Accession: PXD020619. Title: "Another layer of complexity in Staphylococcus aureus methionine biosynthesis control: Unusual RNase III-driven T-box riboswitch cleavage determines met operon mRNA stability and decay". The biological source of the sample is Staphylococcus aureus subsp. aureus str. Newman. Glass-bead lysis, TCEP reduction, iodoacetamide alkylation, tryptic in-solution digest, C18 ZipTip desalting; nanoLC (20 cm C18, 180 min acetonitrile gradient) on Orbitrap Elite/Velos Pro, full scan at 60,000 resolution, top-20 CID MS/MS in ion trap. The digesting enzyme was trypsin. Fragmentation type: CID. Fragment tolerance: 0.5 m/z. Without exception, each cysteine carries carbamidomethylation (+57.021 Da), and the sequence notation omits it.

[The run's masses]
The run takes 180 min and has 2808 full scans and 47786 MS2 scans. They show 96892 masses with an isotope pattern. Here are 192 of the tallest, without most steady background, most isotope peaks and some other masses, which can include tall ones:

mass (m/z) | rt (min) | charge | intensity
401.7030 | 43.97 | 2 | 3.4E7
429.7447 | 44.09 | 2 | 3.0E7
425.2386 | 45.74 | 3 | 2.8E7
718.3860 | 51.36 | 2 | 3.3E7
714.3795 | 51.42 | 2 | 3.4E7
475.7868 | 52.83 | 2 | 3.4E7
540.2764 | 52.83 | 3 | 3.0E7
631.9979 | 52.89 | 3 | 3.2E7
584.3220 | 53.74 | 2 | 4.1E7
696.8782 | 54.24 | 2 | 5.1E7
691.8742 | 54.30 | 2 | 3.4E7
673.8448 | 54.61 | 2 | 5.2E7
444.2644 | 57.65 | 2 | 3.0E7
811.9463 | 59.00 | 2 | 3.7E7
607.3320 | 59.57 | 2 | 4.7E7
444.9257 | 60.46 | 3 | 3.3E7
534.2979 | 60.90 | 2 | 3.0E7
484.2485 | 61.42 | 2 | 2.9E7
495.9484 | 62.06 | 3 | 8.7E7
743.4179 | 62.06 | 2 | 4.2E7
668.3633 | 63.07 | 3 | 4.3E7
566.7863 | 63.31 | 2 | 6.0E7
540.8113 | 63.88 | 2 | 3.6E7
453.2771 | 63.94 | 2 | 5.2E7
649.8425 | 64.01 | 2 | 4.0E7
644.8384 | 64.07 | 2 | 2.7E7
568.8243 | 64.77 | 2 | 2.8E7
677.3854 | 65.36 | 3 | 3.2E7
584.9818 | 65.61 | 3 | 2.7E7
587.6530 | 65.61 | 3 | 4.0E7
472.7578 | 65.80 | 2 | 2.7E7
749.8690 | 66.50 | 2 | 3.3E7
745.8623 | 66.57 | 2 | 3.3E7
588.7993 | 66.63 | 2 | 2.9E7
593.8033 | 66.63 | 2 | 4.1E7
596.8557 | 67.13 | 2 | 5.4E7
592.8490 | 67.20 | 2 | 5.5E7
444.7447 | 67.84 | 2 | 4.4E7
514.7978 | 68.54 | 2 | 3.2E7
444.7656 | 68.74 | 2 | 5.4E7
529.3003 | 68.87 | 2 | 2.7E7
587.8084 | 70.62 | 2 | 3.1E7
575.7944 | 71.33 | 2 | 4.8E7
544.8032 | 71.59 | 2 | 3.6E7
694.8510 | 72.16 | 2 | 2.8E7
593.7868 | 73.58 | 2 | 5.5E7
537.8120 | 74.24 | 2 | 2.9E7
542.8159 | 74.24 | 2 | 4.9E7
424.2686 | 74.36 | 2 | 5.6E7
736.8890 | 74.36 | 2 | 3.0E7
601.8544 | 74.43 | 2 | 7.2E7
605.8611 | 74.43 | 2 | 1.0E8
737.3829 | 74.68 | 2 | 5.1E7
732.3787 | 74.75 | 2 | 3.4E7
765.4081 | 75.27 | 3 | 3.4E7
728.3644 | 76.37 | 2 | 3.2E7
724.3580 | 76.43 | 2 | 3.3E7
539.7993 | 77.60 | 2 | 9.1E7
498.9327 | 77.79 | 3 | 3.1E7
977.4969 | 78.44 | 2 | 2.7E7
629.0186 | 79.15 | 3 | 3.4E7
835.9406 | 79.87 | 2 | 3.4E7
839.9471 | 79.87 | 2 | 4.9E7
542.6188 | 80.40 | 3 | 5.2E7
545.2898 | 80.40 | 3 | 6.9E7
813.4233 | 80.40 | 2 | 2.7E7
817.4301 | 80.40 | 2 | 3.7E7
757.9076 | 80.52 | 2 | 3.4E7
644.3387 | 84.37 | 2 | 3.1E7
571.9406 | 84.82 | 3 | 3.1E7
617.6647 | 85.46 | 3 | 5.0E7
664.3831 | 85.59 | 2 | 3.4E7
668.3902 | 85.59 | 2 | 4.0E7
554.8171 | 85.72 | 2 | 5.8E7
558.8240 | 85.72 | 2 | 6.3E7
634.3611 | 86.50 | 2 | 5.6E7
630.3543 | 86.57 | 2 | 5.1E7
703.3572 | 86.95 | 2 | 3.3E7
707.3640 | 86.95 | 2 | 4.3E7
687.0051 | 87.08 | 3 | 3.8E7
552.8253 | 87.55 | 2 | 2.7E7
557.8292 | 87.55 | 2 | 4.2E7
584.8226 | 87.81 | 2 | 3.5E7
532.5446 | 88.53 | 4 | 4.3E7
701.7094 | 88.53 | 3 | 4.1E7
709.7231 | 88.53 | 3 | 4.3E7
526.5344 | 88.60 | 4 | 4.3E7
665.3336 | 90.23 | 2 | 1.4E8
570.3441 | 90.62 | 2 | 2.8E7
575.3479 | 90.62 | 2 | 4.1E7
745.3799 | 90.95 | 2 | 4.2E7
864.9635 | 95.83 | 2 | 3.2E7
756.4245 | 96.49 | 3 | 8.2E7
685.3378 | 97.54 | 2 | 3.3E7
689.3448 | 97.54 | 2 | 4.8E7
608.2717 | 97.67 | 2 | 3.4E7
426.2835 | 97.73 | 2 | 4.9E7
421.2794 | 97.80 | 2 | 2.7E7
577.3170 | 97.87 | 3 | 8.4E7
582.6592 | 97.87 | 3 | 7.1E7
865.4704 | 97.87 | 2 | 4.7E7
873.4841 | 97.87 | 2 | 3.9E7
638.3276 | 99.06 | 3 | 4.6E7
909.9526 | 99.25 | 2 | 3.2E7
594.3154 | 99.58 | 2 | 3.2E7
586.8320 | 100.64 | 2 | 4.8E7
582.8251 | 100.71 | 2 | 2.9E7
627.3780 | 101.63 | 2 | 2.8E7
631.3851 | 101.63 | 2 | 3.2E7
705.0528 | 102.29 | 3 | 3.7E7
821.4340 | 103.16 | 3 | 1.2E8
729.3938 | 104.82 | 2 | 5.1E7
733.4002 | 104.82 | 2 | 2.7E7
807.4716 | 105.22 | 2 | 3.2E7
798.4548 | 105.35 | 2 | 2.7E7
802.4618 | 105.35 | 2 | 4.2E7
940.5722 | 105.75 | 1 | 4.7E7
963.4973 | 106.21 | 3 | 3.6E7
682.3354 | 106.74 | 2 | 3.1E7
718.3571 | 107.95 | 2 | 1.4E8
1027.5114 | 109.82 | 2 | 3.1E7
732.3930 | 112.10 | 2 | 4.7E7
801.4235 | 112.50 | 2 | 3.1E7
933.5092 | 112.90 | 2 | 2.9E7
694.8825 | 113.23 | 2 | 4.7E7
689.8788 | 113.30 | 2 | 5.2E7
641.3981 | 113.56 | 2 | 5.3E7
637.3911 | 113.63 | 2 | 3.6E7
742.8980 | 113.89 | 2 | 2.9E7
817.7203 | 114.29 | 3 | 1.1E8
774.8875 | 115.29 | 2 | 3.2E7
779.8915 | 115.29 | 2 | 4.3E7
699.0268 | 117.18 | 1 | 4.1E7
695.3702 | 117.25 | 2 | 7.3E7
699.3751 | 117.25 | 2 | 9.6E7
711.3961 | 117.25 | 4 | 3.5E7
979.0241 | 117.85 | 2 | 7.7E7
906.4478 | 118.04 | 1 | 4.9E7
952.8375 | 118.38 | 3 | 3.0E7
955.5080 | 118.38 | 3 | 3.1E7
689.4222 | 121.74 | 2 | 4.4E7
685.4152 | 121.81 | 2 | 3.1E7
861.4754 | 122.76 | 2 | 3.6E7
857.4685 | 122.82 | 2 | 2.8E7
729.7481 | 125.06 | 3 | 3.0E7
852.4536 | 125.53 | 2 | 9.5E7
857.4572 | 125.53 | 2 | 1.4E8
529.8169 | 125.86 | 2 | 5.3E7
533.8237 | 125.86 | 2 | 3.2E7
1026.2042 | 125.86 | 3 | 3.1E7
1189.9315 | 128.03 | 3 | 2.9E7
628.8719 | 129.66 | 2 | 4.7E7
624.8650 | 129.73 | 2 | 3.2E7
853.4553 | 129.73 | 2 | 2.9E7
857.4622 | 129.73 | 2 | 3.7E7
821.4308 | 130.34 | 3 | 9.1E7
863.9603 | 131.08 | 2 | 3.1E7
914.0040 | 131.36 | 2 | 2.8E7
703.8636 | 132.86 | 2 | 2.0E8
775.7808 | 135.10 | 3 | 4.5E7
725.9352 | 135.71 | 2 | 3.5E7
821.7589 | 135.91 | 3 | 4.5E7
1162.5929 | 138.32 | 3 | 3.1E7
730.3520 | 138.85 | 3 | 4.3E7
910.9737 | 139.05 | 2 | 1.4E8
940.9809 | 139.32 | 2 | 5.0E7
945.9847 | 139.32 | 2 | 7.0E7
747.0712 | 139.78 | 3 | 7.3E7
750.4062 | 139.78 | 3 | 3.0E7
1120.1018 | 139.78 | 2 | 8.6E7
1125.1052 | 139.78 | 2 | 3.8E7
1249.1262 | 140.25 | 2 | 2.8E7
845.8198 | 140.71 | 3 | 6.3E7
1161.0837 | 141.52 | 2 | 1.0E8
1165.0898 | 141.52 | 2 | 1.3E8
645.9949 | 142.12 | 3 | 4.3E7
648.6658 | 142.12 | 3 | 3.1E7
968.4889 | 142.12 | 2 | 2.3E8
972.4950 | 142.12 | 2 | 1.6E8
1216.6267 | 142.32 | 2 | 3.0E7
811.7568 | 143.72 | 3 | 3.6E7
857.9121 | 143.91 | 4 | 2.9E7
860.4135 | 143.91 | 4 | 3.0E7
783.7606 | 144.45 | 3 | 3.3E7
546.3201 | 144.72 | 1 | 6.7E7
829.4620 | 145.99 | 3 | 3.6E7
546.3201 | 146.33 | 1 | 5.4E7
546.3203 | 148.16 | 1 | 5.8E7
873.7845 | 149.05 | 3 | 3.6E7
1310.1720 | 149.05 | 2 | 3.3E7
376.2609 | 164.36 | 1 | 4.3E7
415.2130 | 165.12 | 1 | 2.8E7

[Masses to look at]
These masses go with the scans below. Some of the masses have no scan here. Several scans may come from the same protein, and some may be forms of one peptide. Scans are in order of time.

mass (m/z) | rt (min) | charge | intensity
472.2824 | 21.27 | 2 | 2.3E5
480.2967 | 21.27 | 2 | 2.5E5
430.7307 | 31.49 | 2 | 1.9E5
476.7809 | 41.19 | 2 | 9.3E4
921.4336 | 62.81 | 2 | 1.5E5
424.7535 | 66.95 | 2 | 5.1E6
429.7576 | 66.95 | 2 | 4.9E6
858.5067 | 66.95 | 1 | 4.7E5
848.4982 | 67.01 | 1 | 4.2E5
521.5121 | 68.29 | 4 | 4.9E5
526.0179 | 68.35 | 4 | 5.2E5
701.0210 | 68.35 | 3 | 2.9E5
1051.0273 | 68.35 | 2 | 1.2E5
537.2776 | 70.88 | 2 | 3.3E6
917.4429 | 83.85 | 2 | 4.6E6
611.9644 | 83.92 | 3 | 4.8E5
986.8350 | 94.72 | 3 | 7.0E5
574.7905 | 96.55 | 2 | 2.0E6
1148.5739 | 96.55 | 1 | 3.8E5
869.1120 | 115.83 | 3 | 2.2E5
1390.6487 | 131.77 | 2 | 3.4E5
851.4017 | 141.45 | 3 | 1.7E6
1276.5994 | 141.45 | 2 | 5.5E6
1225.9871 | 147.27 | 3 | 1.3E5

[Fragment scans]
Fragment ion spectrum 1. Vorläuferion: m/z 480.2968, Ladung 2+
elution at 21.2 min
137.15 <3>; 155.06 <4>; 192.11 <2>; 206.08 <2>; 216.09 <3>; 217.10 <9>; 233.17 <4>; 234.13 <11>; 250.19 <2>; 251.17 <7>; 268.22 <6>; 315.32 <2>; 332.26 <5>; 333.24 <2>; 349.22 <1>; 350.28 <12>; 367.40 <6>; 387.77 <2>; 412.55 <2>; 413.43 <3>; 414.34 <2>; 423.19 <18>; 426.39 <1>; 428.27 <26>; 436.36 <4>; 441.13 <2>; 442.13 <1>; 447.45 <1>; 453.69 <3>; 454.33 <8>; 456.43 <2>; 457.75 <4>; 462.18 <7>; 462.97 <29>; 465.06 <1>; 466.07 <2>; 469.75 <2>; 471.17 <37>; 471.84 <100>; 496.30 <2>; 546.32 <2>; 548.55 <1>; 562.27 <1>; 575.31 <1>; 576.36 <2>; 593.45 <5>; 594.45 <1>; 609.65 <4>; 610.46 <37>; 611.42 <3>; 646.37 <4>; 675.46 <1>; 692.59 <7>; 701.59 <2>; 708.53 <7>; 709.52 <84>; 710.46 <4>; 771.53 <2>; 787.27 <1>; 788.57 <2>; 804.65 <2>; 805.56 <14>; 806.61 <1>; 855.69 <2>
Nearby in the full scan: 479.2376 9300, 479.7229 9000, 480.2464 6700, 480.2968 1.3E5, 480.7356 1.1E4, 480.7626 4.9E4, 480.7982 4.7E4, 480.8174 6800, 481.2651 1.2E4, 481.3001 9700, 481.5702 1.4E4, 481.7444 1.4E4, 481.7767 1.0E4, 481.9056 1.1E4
Best candidate: NK[+8.0142]VNEVIK[+8.0142] [firm]
From: Catabolite control protein A (ccpA, P67655)
Assignments: y6 = 709.52, y5 = 610.46, precursor-H2O^2 = 471.17, y7^2 = 423.19, b7 = 805.56, b3 = 350.28, b2-NH3 = 234.13, y3 = 367.40, y2 = 268.22, b3-H2O = 332.26, y6 M+1 = 710.46, b2-H2O = 233.17, y1 = 155.06, a4 = 436.36, y1-H2O = 137.15, y5 M+1 = 611.42, b7-NH3 = 788.57, b7 M+1 = 806.61

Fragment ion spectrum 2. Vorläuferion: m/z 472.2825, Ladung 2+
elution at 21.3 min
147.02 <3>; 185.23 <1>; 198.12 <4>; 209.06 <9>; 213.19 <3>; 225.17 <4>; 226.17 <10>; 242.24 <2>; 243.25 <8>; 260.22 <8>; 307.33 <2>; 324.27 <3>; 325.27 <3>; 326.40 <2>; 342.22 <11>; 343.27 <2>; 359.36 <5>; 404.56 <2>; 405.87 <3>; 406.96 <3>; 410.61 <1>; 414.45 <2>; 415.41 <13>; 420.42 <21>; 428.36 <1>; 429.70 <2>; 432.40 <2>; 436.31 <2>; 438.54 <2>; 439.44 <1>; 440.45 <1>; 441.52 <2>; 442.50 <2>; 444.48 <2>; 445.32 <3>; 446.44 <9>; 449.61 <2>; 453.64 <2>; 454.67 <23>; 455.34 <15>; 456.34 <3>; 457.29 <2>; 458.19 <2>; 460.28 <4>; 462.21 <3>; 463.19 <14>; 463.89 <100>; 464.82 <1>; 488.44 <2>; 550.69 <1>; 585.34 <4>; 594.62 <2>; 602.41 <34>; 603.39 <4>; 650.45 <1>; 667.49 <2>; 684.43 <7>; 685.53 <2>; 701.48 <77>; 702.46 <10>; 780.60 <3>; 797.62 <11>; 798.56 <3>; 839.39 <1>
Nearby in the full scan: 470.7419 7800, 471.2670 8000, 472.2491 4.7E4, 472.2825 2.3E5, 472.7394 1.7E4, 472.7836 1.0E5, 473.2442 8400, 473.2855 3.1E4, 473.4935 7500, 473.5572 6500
Best candidate: NKVNEVIK [firm]
From: Catabolite control protein A (ccpA, P67655)
Assignments: y6 = 701.48, y5 = 602.41, precursor-H2O^2 = 463.19, y7^2 = 415.41, b3 = 342.22, b7 = 797.62, y6 M+1 = 702.46, b2-NH3 = 226.17, y2 = 260.22, y3 = 359.36, b2-H2O = 225.17, y5 M+1 = 603.39, b4 = 456.34, b3-H2O = 324.27, b7-NH3 = 780.60, b7 M+1 = 798.56, y1 = 147.02, b6-NH3 = 667.49, y2-H2O = 242.24

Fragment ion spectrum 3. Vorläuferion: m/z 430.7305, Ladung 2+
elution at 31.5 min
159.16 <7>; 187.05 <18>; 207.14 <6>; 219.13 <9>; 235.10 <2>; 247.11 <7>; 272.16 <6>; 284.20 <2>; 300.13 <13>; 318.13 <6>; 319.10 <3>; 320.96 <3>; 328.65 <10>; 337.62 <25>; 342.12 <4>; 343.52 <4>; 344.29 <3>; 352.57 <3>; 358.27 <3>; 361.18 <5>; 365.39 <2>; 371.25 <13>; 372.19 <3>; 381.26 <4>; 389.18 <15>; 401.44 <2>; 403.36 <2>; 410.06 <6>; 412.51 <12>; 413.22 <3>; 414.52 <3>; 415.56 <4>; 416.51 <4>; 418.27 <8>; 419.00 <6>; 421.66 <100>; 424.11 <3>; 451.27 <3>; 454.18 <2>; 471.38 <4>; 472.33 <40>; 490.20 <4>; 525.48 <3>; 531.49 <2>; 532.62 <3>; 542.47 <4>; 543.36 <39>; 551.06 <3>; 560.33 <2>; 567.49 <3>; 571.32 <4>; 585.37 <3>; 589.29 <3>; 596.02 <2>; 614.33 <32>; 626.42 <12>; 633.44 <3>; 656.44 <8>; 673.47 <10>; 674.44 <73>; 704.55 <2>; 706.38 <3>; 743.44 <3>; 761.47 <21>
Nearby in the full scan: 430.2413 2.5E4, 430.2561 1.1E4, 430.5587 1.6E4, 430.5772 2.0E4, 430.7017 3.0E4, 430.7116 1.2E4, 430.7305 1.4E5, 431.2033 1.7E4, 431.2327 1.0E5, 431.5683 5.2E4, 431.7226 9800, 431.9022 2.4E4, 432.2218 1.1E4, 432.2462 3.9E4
Best candidate: VSMATVSR[+10.0083] [firm]
From: Catabolite control protein A (ccpA, P67655)
Assignments: precursor-H2O^2 = 421.66, y6 = 674.44, y4 = 472.33, y5 = 543.36, y6^2 = 337.62, y7 = 761.47, b2 = 187.05, b4 = 389.18, b3-H2O = 300.13, y3 = 371.25, y6-H2O = 656.44, a2 = 159.16, y2 = 272.16, b3 = 318.13, b5 = 490.20, b6-H2O = 571.32, b6 = 589.29, y7-H2O = 743.44, y3 M+1 = 372.19

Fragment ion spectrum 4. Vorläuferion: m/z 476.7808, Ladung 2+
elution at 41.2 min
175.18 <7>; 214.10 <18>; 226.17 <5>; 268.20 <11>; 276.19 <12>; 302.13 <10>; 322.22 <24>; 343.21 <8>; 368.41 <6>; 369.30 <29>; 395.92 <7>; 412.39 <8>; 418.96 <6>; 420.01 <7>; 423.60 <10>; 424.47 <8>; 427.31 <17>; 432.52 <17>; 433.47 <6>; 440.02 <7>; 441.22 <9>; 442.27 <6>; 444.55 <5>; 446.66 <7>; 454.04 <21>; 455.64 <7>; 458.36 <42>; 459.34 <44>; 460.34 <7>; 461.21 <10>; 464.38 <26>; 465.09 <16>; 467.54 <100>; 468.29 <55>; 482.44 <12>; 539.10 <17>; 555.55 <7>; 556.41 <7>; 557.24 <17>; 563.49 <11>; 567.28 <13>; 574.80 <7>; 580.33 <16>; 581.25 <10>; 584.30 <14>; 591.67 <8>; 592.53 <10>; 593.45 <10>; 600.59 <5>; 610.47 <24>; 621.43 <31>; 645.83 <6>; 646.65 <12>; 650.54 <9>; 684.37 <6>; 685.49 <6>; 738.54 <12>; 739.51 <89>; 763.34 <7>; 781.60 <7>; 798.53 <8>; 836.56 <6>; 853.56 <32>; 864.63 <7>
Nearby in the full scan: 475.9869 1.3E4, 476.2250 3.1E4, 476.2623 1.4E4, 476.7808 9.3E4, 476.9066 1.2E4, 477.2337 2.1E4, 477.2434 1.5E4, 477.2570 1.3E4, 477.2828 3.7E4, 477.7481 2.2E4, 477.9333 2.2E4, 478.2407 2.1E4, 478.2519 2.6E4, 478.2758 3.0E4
Best candidate: VNEQITLK[+8.0142] [firm]
From: Uncharacterized protein (NWMN_0335, A0A0H3KEA1)
Assignments: precursor-H2O^2 = 467.54, y6 = 739.51, y7 = 853.56, y3 = 369.30, y4-H2O = 464.38, y5 = 610.47, b2 = 214.10, y7^2 = 427.31, b5 = 584.30, b5-NH3 = 567.28, y4 = 482.44, y2 = 268.20, y5-NH3 = 593.45, b3 = 343.21, b7 = 798.53, a5 = 556.41, b7-NH3 = 781.60, y7-NH3 = 836.56

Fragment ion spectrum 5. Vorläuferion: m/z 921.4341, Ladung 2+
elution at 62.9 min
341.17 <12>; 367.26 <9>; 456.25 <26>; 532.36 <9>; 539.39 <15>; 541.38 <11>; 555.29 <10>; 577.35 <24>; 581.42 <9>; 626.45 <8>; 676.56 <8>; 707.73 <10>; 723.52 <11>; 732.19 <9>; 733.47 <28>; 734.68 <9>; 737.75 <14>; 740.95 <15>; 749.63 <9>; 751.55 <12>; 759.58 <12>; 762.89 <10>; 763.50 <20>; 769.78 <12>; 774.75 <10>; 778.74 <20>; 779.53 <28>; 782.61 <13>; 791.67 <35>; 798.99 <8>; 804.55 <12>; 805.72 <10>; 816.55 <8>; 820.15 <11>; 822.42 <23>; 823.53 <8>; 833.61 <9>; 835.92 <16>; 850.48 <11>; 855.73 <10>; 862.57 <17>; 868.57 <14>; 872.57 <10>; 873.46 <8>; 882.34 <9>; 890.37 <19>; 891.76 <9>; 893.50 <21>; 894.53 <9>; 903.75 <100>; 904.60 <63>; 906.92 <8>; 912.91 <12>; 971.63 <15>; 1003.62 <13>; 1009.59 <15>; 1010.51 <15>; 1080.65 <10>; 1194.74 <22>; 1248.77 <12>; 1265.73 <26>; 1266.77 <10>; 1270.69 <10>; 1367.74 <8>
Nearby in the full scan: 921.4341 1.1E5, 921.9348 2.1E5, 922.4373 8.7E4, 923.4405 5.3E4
Best candidate: IFTNTANAM[+15.9949]EGVTDDVK [firm]
From: Catalase (katA, Q99UE2)
Assignments: y15^2 = 791.67, y7 = 733.47, y12 or b12 = 1265.73, y5 or b5 = 577.35, y11 = 1194.74, y8 = 862.57, y9 = 1009.59, y14^2 = 740.95, b12-NH3 or y12-NH3 = 1248.77, y10 = 1080.65, b8 = 833.61, y6 = 676.56, b8-NH3 = 816.55, b15^2 = 798.99

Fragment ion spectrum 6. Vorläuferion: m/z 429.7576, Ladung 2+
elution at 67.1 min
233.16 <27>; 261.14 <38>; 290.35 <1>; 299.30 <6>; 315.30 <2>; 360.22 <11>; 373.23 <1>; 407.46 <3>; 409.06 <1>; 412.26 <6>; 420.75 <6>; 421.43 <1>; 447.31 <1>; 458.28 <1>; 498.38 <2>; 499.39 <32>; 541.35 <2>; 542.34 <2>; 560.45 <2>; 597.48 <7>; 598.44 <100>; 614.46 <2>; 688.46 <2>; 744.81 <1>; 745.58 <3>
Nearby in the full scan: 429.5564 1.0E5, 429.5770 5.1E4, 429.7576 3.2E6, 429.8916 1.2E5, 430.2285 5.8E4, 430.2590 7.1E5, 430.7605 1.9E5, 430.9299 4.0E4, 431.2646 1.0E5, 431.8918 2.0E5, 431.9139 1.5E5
Best candidate: LFVSLNR[+10.0083] [firm]
From: Catalase (katA, Q99UE2) (or a close relative)
Assignments: y5 = 598.44, b2 = 261.14, y4 = 499.39, a2 = 233.16, b3 = 360.22, y3 = 412.26, precursor-H2O^2 = 420.75, y2 = 299.30, y6 = 745.58, b5-H2O = 542.34

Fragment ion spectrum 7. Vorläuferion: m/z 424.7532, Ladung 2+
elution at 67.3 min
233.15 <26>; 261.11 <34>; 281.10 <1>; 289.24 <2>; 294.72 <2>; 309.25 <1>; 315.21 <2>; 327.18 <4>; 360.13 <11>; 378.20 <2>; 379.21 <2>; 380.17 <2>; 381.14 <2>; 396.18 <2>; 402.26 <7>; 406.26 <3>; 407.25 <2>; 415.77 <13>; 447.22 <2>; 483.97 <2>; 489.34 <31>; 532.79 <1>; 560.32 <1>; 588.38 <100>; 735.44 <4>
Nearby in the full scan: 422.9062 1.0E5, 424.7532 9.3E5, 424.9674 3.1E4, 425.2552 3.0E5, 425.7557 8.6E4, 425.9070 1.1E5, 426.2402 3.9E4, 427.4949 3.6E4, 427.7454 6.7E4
Compared with scan 6, the neutral mass is about 10.01 Da lighter. Recurring here: scan 6's b2 and b3. Moved by the same mass: that scan's y2 to 289.24, y3 to 402.26, y4 to 489.34, y5 to 588.38, y6 to 735.44.
Best candidate: LFVSLNR [firm]
From: Catalase (katA, Q99UE2) (or a close relative)
Assignments: y5 = 588.38, b2 = 261.11, y4 = 489.34, a2 = 233.15, precursor-H2O^2 = 415.77, b3 = 360.13, y3 = 402.26, y6 = 735.44, y2 = 289.24, y5^2 = 294.72, b5 = 560.32

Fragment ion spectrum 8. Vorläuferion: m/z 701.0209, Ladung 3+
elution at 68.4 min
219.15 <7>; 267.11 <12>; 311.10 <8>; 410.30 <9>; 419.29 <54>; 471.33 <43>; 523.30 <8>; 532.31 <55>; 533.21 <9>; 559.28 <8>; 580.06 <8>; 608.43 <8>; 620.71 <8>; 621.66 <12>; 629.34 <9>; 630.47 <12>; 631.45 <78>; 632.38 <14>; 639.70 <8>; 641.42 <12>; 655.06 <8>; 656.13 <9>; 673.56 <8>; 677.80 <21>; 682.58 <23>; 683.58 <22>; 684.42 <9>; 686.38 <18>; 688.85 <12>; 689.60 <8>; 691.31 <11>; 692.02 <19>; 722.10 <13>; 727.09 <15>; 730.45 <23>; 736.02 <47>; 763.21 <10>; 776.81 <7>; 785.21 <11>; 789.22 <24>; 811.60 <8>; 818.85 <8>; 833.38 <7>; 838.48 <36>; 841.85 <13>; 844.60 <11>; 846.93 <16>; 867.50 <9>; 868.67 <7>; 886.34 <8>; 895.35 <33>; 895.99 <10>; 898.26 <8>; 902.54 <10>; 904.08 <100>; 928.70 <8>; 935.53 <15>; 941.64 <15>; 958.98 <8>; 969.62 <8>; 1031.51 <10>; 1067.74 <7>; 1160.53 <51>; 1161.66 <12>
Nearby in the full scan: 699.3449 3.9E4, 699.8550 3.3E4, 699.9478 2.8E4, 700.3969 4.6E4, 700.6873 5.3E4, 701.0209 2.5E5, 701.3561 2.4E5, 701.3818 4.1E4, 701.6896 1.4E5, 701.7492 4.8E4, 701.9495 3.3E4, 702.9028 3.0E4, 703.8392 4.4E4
Best candidate: YMNDEK[+8.0142]IEEPNVVLPHR[+10.0083] [firm]
From: Catabolite control protein A (ccpA, P67655)
Assignments: y15^2 = 904.08, y5 = 631.45, y4 = 532.31, y3 = 419.29, b9 = 1160.53, b12^2 = 736.02, y8^2 = 471.33, b6 or y13^2 = 789.22, y6 = 730.45, b11^2 = 686.38, y14^2 = 846.93, y8 = 941.64, b12-H2O^2 = 727.09, y5 M+1 = 632.38, b14^2 = 841.85, a2 = 267.11, b9 M+1 = 1161.66, y7 = 844.60, b7 = 902.54, b8 = 1031.51, b10^2 = 629.34, y4 M+1 = 533.21, b16^2 = 958.98, y16^2 = 969.62, b16^3 = 639.70

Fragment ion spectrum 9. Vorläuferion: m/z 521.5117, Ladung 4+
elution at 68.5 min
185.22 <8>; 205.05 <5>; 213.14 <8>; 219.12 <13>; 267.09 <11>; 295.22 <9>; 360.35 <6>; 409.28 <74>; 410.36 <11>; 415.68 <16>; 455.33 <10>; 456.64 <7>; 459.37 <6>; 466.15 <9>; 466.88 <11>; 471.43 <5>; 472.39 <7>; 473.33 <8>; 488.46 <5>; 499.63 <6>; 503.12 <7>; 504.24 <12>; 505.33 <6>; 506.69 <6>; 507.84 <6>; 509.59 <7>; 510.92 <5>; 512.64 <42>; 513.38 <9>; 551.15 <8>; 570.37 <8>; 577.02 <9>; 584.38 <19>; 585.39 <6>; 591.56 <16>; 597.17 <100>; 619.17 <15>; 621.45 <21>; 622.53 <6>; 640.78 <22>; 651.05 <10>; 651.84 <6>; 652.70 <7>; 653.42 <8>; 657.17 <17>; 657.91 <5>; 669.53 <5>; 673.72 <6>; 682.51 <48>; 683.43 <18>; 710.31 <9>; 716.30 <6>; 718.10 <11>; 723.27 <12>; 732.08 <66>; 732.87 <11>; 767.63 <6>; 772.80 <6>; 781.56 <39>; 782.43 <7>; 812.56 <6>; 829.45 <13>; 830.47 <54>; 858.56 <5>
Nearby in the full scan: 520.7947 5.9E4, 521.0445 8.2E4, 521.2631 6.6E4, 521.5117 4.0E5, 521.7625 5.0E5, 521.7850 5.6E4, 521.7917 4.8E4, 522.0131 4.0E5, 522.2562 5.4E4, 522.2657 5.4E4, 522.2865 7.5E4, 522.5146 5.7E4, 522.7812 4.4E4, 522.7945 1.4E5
Best candidate: YMNDEKIEEPNVVLPHR [firm]
From: Catabolite control protein A (ccpA, P67655)
Assignments: y15^3 = 597.17, y3 or b3 = 409.28, b12^2 = 732.08, b11^2 = 682.51, b8^2 = 512.64, b13^2 or b6 = 781.56, y5 = 621.45, a2 = 267.09, b2 = 295.22, b9^2 = 577.02, b5 = 653.42, y5 M+1 = 622.53

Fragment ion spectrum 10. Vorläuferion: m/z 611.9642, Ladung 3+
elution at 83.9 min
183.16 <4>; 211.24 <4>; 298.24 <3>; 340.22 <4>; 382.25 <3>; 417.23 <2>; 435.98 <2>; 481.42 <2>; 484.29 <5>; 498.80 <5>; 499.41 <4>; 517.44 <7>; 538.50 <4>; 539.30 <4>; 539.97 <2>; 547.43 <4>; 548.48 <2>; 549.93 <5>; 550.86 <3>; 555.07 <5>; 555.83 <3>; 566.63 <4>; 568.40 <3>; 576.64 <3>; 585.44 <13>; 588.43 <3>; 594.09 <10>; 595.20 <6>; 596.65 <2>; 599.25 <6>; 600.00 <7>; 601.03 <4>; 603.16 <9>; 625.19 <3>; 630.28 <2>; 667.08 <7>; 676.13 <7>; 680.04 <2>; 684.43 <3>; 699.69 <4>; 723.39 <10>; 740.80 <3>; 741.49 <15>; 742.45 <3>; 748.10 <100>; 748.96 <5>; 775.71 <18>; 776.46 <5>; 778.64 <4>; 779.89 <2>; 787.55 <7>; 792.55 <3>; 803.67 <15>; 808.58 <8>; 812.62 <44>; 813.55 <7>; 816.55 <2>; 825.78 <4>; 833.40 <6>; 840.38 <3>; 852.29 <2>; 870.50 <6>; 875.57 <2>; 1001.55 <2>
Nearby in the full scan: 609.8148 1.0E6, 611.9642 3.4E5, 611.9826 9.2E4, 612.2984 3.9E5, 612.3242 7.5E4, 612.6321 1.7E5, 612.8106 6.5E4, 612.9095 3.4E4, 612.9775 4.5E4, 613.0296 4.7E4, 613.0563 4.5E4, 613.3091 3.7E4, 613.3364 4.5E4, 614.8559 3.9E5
Against scan 5, the neutral mass is about 7.98 Da lighter. Shared peaks include that scan's b8. Shifted by that mass, divided by the ion's charge: that scan's y9 to 1001.55, y15^2 to 787.55.
Best candidate: IFTNTANAMEGVTDDVK[+8.0142] [firm]
From: Catalase (katA, Q99UE2)
Assignments: y7 = 741.49, y5 = 585.44, y11^2 = 594.09, y7-H2O = 723.39, y15^2 = 787.55, y8 = 870.50, b8 = 833.40, y4 = 484.29, y7 M+1 = 742.45, y6 = 684.43, y8^2 = 435.98, y13^2 = 680.04, y9 = 1001.55

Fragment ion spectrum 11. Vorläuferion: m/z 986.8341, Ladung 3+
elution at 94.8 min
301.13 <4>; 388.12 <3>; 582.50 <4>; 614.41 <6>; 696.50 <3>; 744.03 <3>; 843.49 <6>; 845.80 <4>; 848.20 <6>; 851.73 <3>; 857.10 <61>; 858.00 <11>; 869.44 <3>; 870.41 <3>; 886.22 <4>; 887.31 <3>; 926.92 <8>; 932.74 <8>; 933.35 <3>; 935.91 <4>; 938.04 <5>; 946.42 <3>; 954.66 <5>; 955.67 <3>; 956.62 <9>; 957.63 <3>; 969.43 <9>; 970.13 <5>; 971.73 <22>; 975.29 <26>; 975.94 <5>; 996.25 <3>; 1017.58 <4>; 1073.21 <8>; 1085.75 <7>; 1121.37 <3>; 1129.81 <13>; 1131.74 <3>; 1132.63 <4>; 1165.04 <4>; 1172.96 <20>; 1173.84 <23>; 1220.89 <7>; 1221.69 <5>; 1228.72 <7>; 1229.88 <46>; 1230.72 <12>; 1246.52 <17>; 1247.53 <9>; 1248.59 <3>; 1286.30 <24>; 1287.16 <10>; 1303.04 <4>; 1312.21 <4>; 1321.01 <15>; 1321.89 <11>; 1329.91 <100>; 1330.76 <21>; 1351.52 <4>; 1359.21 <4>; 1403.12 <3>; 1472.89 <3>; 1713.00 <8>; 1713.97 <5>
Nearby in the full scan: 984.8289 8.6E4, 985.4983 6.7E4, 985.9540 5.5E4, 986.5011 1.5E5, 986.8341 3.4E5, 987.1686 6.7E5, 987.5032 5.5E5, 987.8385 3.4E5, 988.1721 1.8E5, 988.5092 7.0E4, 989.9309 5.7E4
Best candidate: YHSIISNSDNDPEK[+8.0142]EK[+8.0142]EIFNNLLSK[+8.0142] [firm]
From: Catabolite control protein A (ccpA, P67655)
Assignments: y23^2 = 1329.91, y14^2 = 857.10, y21^2 = 1229.88, y22^2 = 1286.30, y16^2 = 971.73, y20^2 = 1172.96, b11 = 1246.52, y23-H2O^2 or y23-NH3^2 = 1321.01, y19^2 = 1129.81, b11 M+1 = 1247.53, y8 = 956.62, y24^3 = 932.74, y14 = 1713.00, y9 = 1085.75, b5 = 614.41, y7 = 843.49, y14 M+1 = 1713.97, b2 = 301.13, b23^2 = 1359.21, b9 = 1017.58, y5 = 582.50, y6 = 696.50, b15^2 = 869.44, b3 = 388.12, y8 M+1 = 957.63, y12^2 = 744.03

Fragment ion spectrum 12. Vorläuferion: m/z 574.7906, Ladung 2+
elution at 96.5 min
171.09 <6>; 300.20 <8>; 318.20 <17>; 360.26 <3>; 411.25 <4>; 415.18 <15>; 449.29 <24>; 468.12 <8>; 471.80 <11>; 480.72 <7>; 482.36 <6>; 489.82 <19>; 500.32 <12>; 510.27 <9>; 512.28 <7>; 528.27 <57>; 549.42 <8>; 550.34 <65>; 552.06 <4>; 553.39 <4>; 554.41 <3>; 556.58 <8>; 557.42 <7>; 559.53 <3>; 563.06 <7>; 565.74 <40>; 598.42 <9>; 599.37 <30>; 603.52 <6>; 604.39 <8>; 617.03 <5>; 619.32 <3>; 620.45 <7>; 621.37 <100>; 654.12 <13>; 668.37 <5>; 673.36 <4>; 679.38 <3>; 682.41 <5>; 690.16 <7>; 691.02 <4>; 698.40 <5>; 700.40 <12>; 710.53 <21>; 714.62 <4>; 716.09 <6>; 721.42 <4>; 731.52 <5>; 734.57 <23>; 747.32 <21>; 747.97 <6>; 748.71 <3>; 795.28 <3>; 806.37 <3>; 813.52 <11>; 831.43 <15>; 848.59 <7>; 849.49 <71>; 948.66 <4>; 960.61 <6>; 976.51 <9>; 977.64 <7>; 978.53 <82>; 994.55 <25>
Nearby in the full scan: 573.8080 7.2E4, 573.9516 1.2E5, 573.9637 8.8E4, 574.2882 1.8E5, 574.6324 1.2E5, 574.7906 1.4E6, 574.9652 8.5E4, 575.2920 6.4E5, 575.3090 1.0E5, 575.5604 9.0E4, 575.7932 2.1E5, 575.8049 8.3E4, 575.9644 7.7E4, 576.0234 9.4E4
Best candidate: GLEDIATMYK[+8.0142] [firm]
From: Catabolite control protein A (ccpA, P67655)
Assignments: y5 = 621.37, y8 = 978.53, y7 = 849.49, y4 = 550.34, b5 = 528.27, precursor-H2O^2 = 565.74, b6 = 599.37, b9 = 994.55, y3 = 449.29, y6 = 734.57, y8^2 = 489.82, y2 = 318.20, b8 = 831.43, b4 = 415.18, a5 = 500.32, b7 = 700.40, b8-H2O = 813.52, b9-H2O = 976.51, b5-H2O = 510.27, y5-NH3 = 604.39, b9-H2O M+1 = 977.64, b2 = 171.09, b7-H2O = 682.41

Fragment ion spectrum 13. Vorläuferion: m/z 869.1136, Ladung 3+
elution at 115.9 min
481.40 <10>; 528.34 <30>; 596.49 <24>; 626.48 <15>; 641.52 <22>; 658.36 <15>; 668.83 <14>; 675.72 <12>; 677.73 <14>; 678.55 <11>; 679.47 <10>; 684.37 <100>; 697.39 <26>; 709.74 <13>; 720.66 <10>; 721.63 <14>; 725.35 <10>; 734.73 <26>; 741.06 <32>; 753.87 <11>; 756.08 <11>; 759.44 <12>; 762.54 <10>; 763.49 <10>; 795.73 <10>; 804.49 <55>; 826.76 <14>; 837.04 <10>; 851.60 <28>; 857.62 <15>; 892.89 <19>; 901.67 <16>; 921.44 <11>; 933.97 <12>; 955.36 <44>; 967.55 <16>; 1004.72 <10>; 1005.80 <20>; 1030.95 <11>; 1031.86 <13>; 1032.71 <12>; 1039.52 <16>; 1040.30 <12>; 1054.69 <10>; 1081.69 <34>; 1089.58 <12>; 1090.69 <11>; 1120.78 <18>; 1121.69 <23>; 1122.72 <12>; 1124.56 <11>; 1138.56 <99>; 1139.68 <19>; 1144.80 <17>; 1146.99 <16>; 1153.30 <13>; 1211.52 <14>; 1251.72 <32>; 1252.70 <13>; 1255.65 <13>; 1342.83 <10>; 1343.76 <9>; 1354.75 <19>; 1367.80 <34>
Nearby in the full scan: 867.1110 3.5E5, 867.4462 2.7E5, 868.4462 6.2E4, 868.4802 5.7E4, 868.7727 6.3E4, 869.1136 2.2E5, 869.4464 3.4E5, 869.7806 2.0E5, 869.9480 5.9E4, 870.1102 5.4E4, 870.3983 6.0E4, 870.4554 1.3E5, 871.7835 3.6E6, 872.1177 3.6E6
Best candidate: none found

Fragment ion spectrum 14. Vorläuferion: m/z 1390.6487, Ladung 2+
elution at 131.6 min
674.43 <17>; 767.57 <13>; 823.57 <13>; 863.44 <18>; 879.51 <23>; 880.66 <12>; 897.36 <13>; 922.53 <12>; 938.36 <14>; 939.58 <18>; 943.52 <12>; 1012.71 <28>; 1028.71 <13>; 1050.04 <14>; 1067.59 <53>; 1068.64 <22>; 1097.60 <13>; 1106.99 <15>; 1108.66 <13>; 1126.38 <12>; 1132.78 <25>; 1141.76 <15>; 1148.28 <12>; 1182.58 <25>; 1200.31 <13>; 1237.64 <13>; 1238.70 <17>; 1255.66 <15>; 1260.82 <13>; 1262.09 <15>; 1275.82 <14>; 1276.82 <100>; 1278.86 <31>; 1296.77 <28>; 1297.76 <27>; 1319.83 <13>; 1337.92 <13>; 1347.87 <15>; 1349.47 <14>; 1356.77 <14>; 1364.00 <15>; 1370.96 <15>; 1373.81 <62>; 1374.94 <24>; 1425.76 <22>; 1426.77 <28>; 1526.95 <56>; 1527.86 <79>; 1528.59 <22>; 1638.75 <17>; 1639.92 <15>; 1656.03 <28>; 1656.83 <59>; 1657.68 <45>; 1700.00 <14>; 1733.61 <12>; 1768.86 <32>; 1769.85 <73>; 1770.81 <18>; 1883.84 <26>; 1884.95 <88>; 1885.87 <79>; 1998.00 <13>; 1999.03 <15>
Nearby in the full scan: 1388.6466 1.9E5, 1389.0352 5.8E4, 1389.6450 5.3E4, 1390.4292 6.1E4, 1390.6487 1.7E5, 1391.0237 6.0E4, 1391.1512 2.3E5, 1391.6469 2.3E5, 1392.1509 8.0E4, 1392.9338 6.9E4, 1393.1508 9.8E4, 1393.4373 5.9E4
Best candidate: ALGIDINSIDLETENDETYENFEK[+8.0142] [good]
From: Catalase (katA, Q99UE2)
Assignments: y12 = 1526.95, y8 = 1067.59, y14 = 1768.86, y10 = 1296.77, y13 = 1656.03, b10 = 1012.71, y10 M+1 = 1297.76, y15 = 1883.84, y9 = 1182.58, b9-H2O = 879.51, y8 M+1 = 1068.64, y11 = 1425.76, y5 = 674.43, y13-NH3 = 1638.75, y13-NH3 M+1 = 1639.92, y7 = 938.36, b11-NH3 = 1108.66, b8-NH3 = 767.57, b12-NH3 = 1237.64, b13-H2O = 1337.92

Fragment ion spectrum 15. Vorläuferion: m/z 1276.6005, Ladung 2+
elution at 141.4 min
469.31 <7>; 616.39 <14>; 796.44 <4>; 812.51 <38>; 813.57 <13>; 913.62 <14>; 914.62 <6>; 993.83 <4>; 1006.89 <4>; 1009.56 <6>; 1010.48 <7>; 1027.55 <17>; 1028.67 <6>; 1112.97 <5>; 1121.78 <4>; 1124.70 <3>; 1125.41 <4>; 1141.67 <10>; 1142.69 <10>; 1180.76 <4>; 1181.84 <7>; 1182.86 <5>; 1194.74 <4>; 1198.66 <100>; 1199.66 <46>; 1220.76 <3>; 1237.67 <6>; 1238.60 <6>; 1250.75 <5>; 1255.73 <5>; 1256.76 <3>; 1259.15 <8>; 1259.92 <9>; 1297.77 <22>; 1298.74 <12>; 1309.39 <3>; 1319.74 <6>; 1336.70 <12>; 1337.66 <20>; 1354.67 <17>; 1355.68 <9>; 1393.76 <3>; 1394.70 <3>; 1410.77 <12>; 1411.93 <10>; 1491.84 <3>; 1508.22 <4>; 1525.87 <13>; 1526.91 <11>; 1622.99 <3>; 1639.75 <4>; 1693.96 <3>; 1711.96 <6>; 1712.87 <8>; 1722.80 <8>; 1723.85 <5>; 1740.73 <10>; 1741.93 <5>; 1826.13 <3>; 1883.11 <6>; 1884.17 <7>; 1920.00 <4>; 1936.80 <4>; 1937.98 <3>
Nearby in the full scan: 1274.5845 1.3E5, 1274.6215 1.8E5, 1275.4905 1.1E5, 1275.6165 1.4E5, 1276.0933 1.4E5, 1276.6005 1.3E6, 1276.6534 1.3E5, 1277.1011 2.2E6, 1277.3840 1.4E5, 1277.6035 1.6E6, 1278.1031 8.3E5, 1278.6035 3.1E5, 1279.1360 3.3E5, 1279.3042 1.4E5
Best candidate: FYTEEGNWDLVGNNTPVFFFR [firm]
From: Catalase (katA, Q99UE2) (or a close relative)
Assignments: y10 = 1198.66, y10 M+1 = 1199.66, y6 = 812.51, y11 = 1297.77, b11-NH3 = 1337.66, b8 or y8 = 1027.55, b11 = 1354.67, y7 = 913.62, y4 = 616.39, y13 = 1525.87, y6 M+1 = 813.57, y12 = 1410.77, y11 M+1 = 1298.74, b11-H2O = 1336.70, y13 M+1 = 1526.91, b9 = 1142.69, y12 M+1 = 1411.93, b15 = 1740.73, y9 = 1141.67, b11 M+1 = 1355.68, b15-H2O = 1722.80, a15 = 1712.87, y3 = 469.31, y16 M+1 = 1884.17, b8-NH3 = 1010.48, y7 M+1 = 914.62, y14 = 1711.96, b10-NH3 = 1238.60, b10-H2O = 1237.67, y16 = 1883.11, b15 M+1 = 1741.93, b10 = 1255.73, b9-NH3 = 1125.41, b17-NH3 = 1920.00, b17 = 1936.80, b14 = 1639.75, y10-H2O = 1180.76, y19^2 = 1121.78, b17 M+1 = 1937.98, y14-H2O = 1693.96, b10 M+1 = 1256.76

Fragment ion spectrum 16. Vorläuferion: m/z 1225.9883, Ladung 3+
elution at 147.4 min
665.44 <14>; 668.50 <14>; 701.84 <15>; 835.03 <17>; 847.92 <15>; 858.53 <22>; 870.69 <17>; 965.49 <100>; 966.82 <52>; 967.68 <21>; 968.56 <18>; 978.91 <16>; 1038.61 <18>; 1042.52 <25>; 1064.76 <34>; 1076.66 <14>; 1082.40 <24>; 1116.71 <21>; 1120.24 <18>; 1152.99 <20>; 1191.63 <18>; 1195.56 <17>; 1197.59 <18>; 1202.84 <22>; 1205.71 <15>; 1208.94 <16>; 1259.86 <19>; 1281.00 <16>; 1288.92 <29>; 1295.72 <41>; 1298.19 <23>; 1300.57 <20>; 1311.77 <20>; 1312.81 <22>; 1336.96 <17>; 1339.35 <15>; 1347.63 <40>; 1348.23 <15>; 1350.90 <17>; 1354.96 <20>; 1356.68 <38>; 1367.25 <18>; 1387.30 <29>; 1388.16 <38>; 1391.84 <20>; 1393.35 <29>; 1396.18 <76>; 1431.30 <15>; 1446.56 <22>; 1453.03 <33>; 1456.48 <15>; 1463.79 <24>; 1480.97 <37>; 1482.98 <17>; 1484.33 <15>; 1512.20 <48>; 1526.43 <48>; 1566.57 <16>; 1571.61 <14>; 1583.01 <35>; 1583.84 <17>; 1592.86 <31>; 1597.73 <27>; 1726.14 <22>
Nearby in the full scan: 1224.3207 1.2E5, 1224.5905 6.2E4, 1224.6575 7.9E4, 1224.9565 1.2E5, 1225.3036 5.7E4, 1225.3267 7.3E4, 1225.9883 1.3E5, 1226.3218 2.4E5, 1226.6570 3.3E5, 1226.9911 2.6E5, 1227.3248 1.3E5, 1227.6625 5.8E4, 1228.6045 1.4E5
Best candidate: QVDGIIFLGGTITEEMK[+8.0142]ELINQSSVPVVVSGTNGK[+8.0142] [tentative]
From: Catabolite control protein A (ccpA, P67655), if the peptide is right
Assignments: y10 = 965.49, y27^2 = 1396.18, b25^2 = 1356.68, y15 = 1480.97, y11 = 1064.76, b19^2 = 1042.52, y15-NH3 = 1463.79, y21^2 = 1116.71, y26^2 = 1367.25

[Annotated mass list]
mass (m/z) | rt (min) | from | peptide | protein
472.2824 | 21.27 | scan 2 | NKVNEVIK | ccpA
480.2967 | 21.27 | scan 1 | NK[+8.0142]VNEVIK[+8.0142] | ccpA
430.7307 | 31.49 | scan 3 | VSMATVSR[+10.0083] | ccpA
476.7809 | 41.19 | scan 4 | VNEQITLK[+8.0142] | Uncharacterized protein (A0A0H3KEA1)
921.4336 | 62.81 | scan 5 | IFTNTANAM[+15.9949]EGVTDDVK | katA
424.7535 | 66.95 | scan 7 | LFVSLNR | katA (or a close relative)
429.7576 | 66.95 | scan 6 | LFVSLNR[+10.0083] | katA (or a close relative)
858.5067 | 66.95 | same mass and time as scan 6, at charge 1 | LFVSLNR[+10.0083] | katA (or a close relative)
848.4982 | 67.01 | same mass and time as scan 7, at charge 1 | LFVSLNR | katA (or a close relative)
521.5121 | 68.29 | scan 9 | YMNDEKIEEPNVVLPHR | ccpA
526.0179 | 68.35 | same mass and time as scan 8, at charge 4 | YMNDEK[+8.0142]IEEPNVVLPHR[+10.0083] | ccpA
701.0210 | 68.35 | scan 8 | YMNDEK[+8.0142]IEEPNVVLPHR[+10.0083] | ccpA
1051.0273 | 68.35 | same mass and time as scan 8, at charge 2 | YMNDEK[+8.0142]IEEPNVVLPHR[+10.0083] | ccpA
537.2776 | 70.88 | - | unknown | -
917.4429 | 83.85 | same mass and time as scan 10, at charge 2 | IFTNTANAMEGVTDDVK[+8.0142] | katA
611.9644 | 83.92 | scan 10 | IFTNTANAMEGVTDDVK[+8.0142] | katA
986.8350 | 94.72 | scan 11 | YHSIISNSDNDPEK[+8.0142]EK[+8.0142]EIFNNLLSK[+8.0142] | ccpA
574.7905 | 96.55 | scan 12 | GLEDIATMYK[+8.0142] | ccpA
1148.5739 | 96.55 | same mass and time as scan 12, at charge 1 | GLEDIATMYK[+8.0142] | ccpA
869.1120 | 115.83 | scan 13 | unknown | -
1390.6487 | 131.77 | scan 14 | ALGIDINSIDLETENDETYENFEK[+8.0142] | katA
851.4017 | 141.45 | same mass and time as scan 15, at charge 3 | FYTEEGNWDLVGNNTPVFFFR | katA (or a close relative)
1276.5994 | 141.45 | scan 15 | FYTEEGNWDLVGNNTPVFFFR | katA (or a close relative)
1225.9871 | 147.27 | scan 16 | QVDGIIFLGGTITEEMK[+8.0142]ELINQSSVPVVVSGTNGK[+8.0142] (uncertain) | ccpA, if the peptide is right

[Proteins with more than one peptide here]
- Scans 1, 2, 3, 8, 9, 11 and 12: 5 peptides of Catabolite control protein A (ccpA, P67655). These scans cover residues 14-21, 35-42, 81-115 and 305-321 of its 329 residues. Scan 16 may belong here too.
- Scans 5, 6, 7, 10, 14 and 15: 4 peptides of Catalase (katA, Q99UE2). These scans cover residues 117-137, 141-147, 445-461 and 482-505 of its 505 residues. 2 of the peptides could also come from a close relative.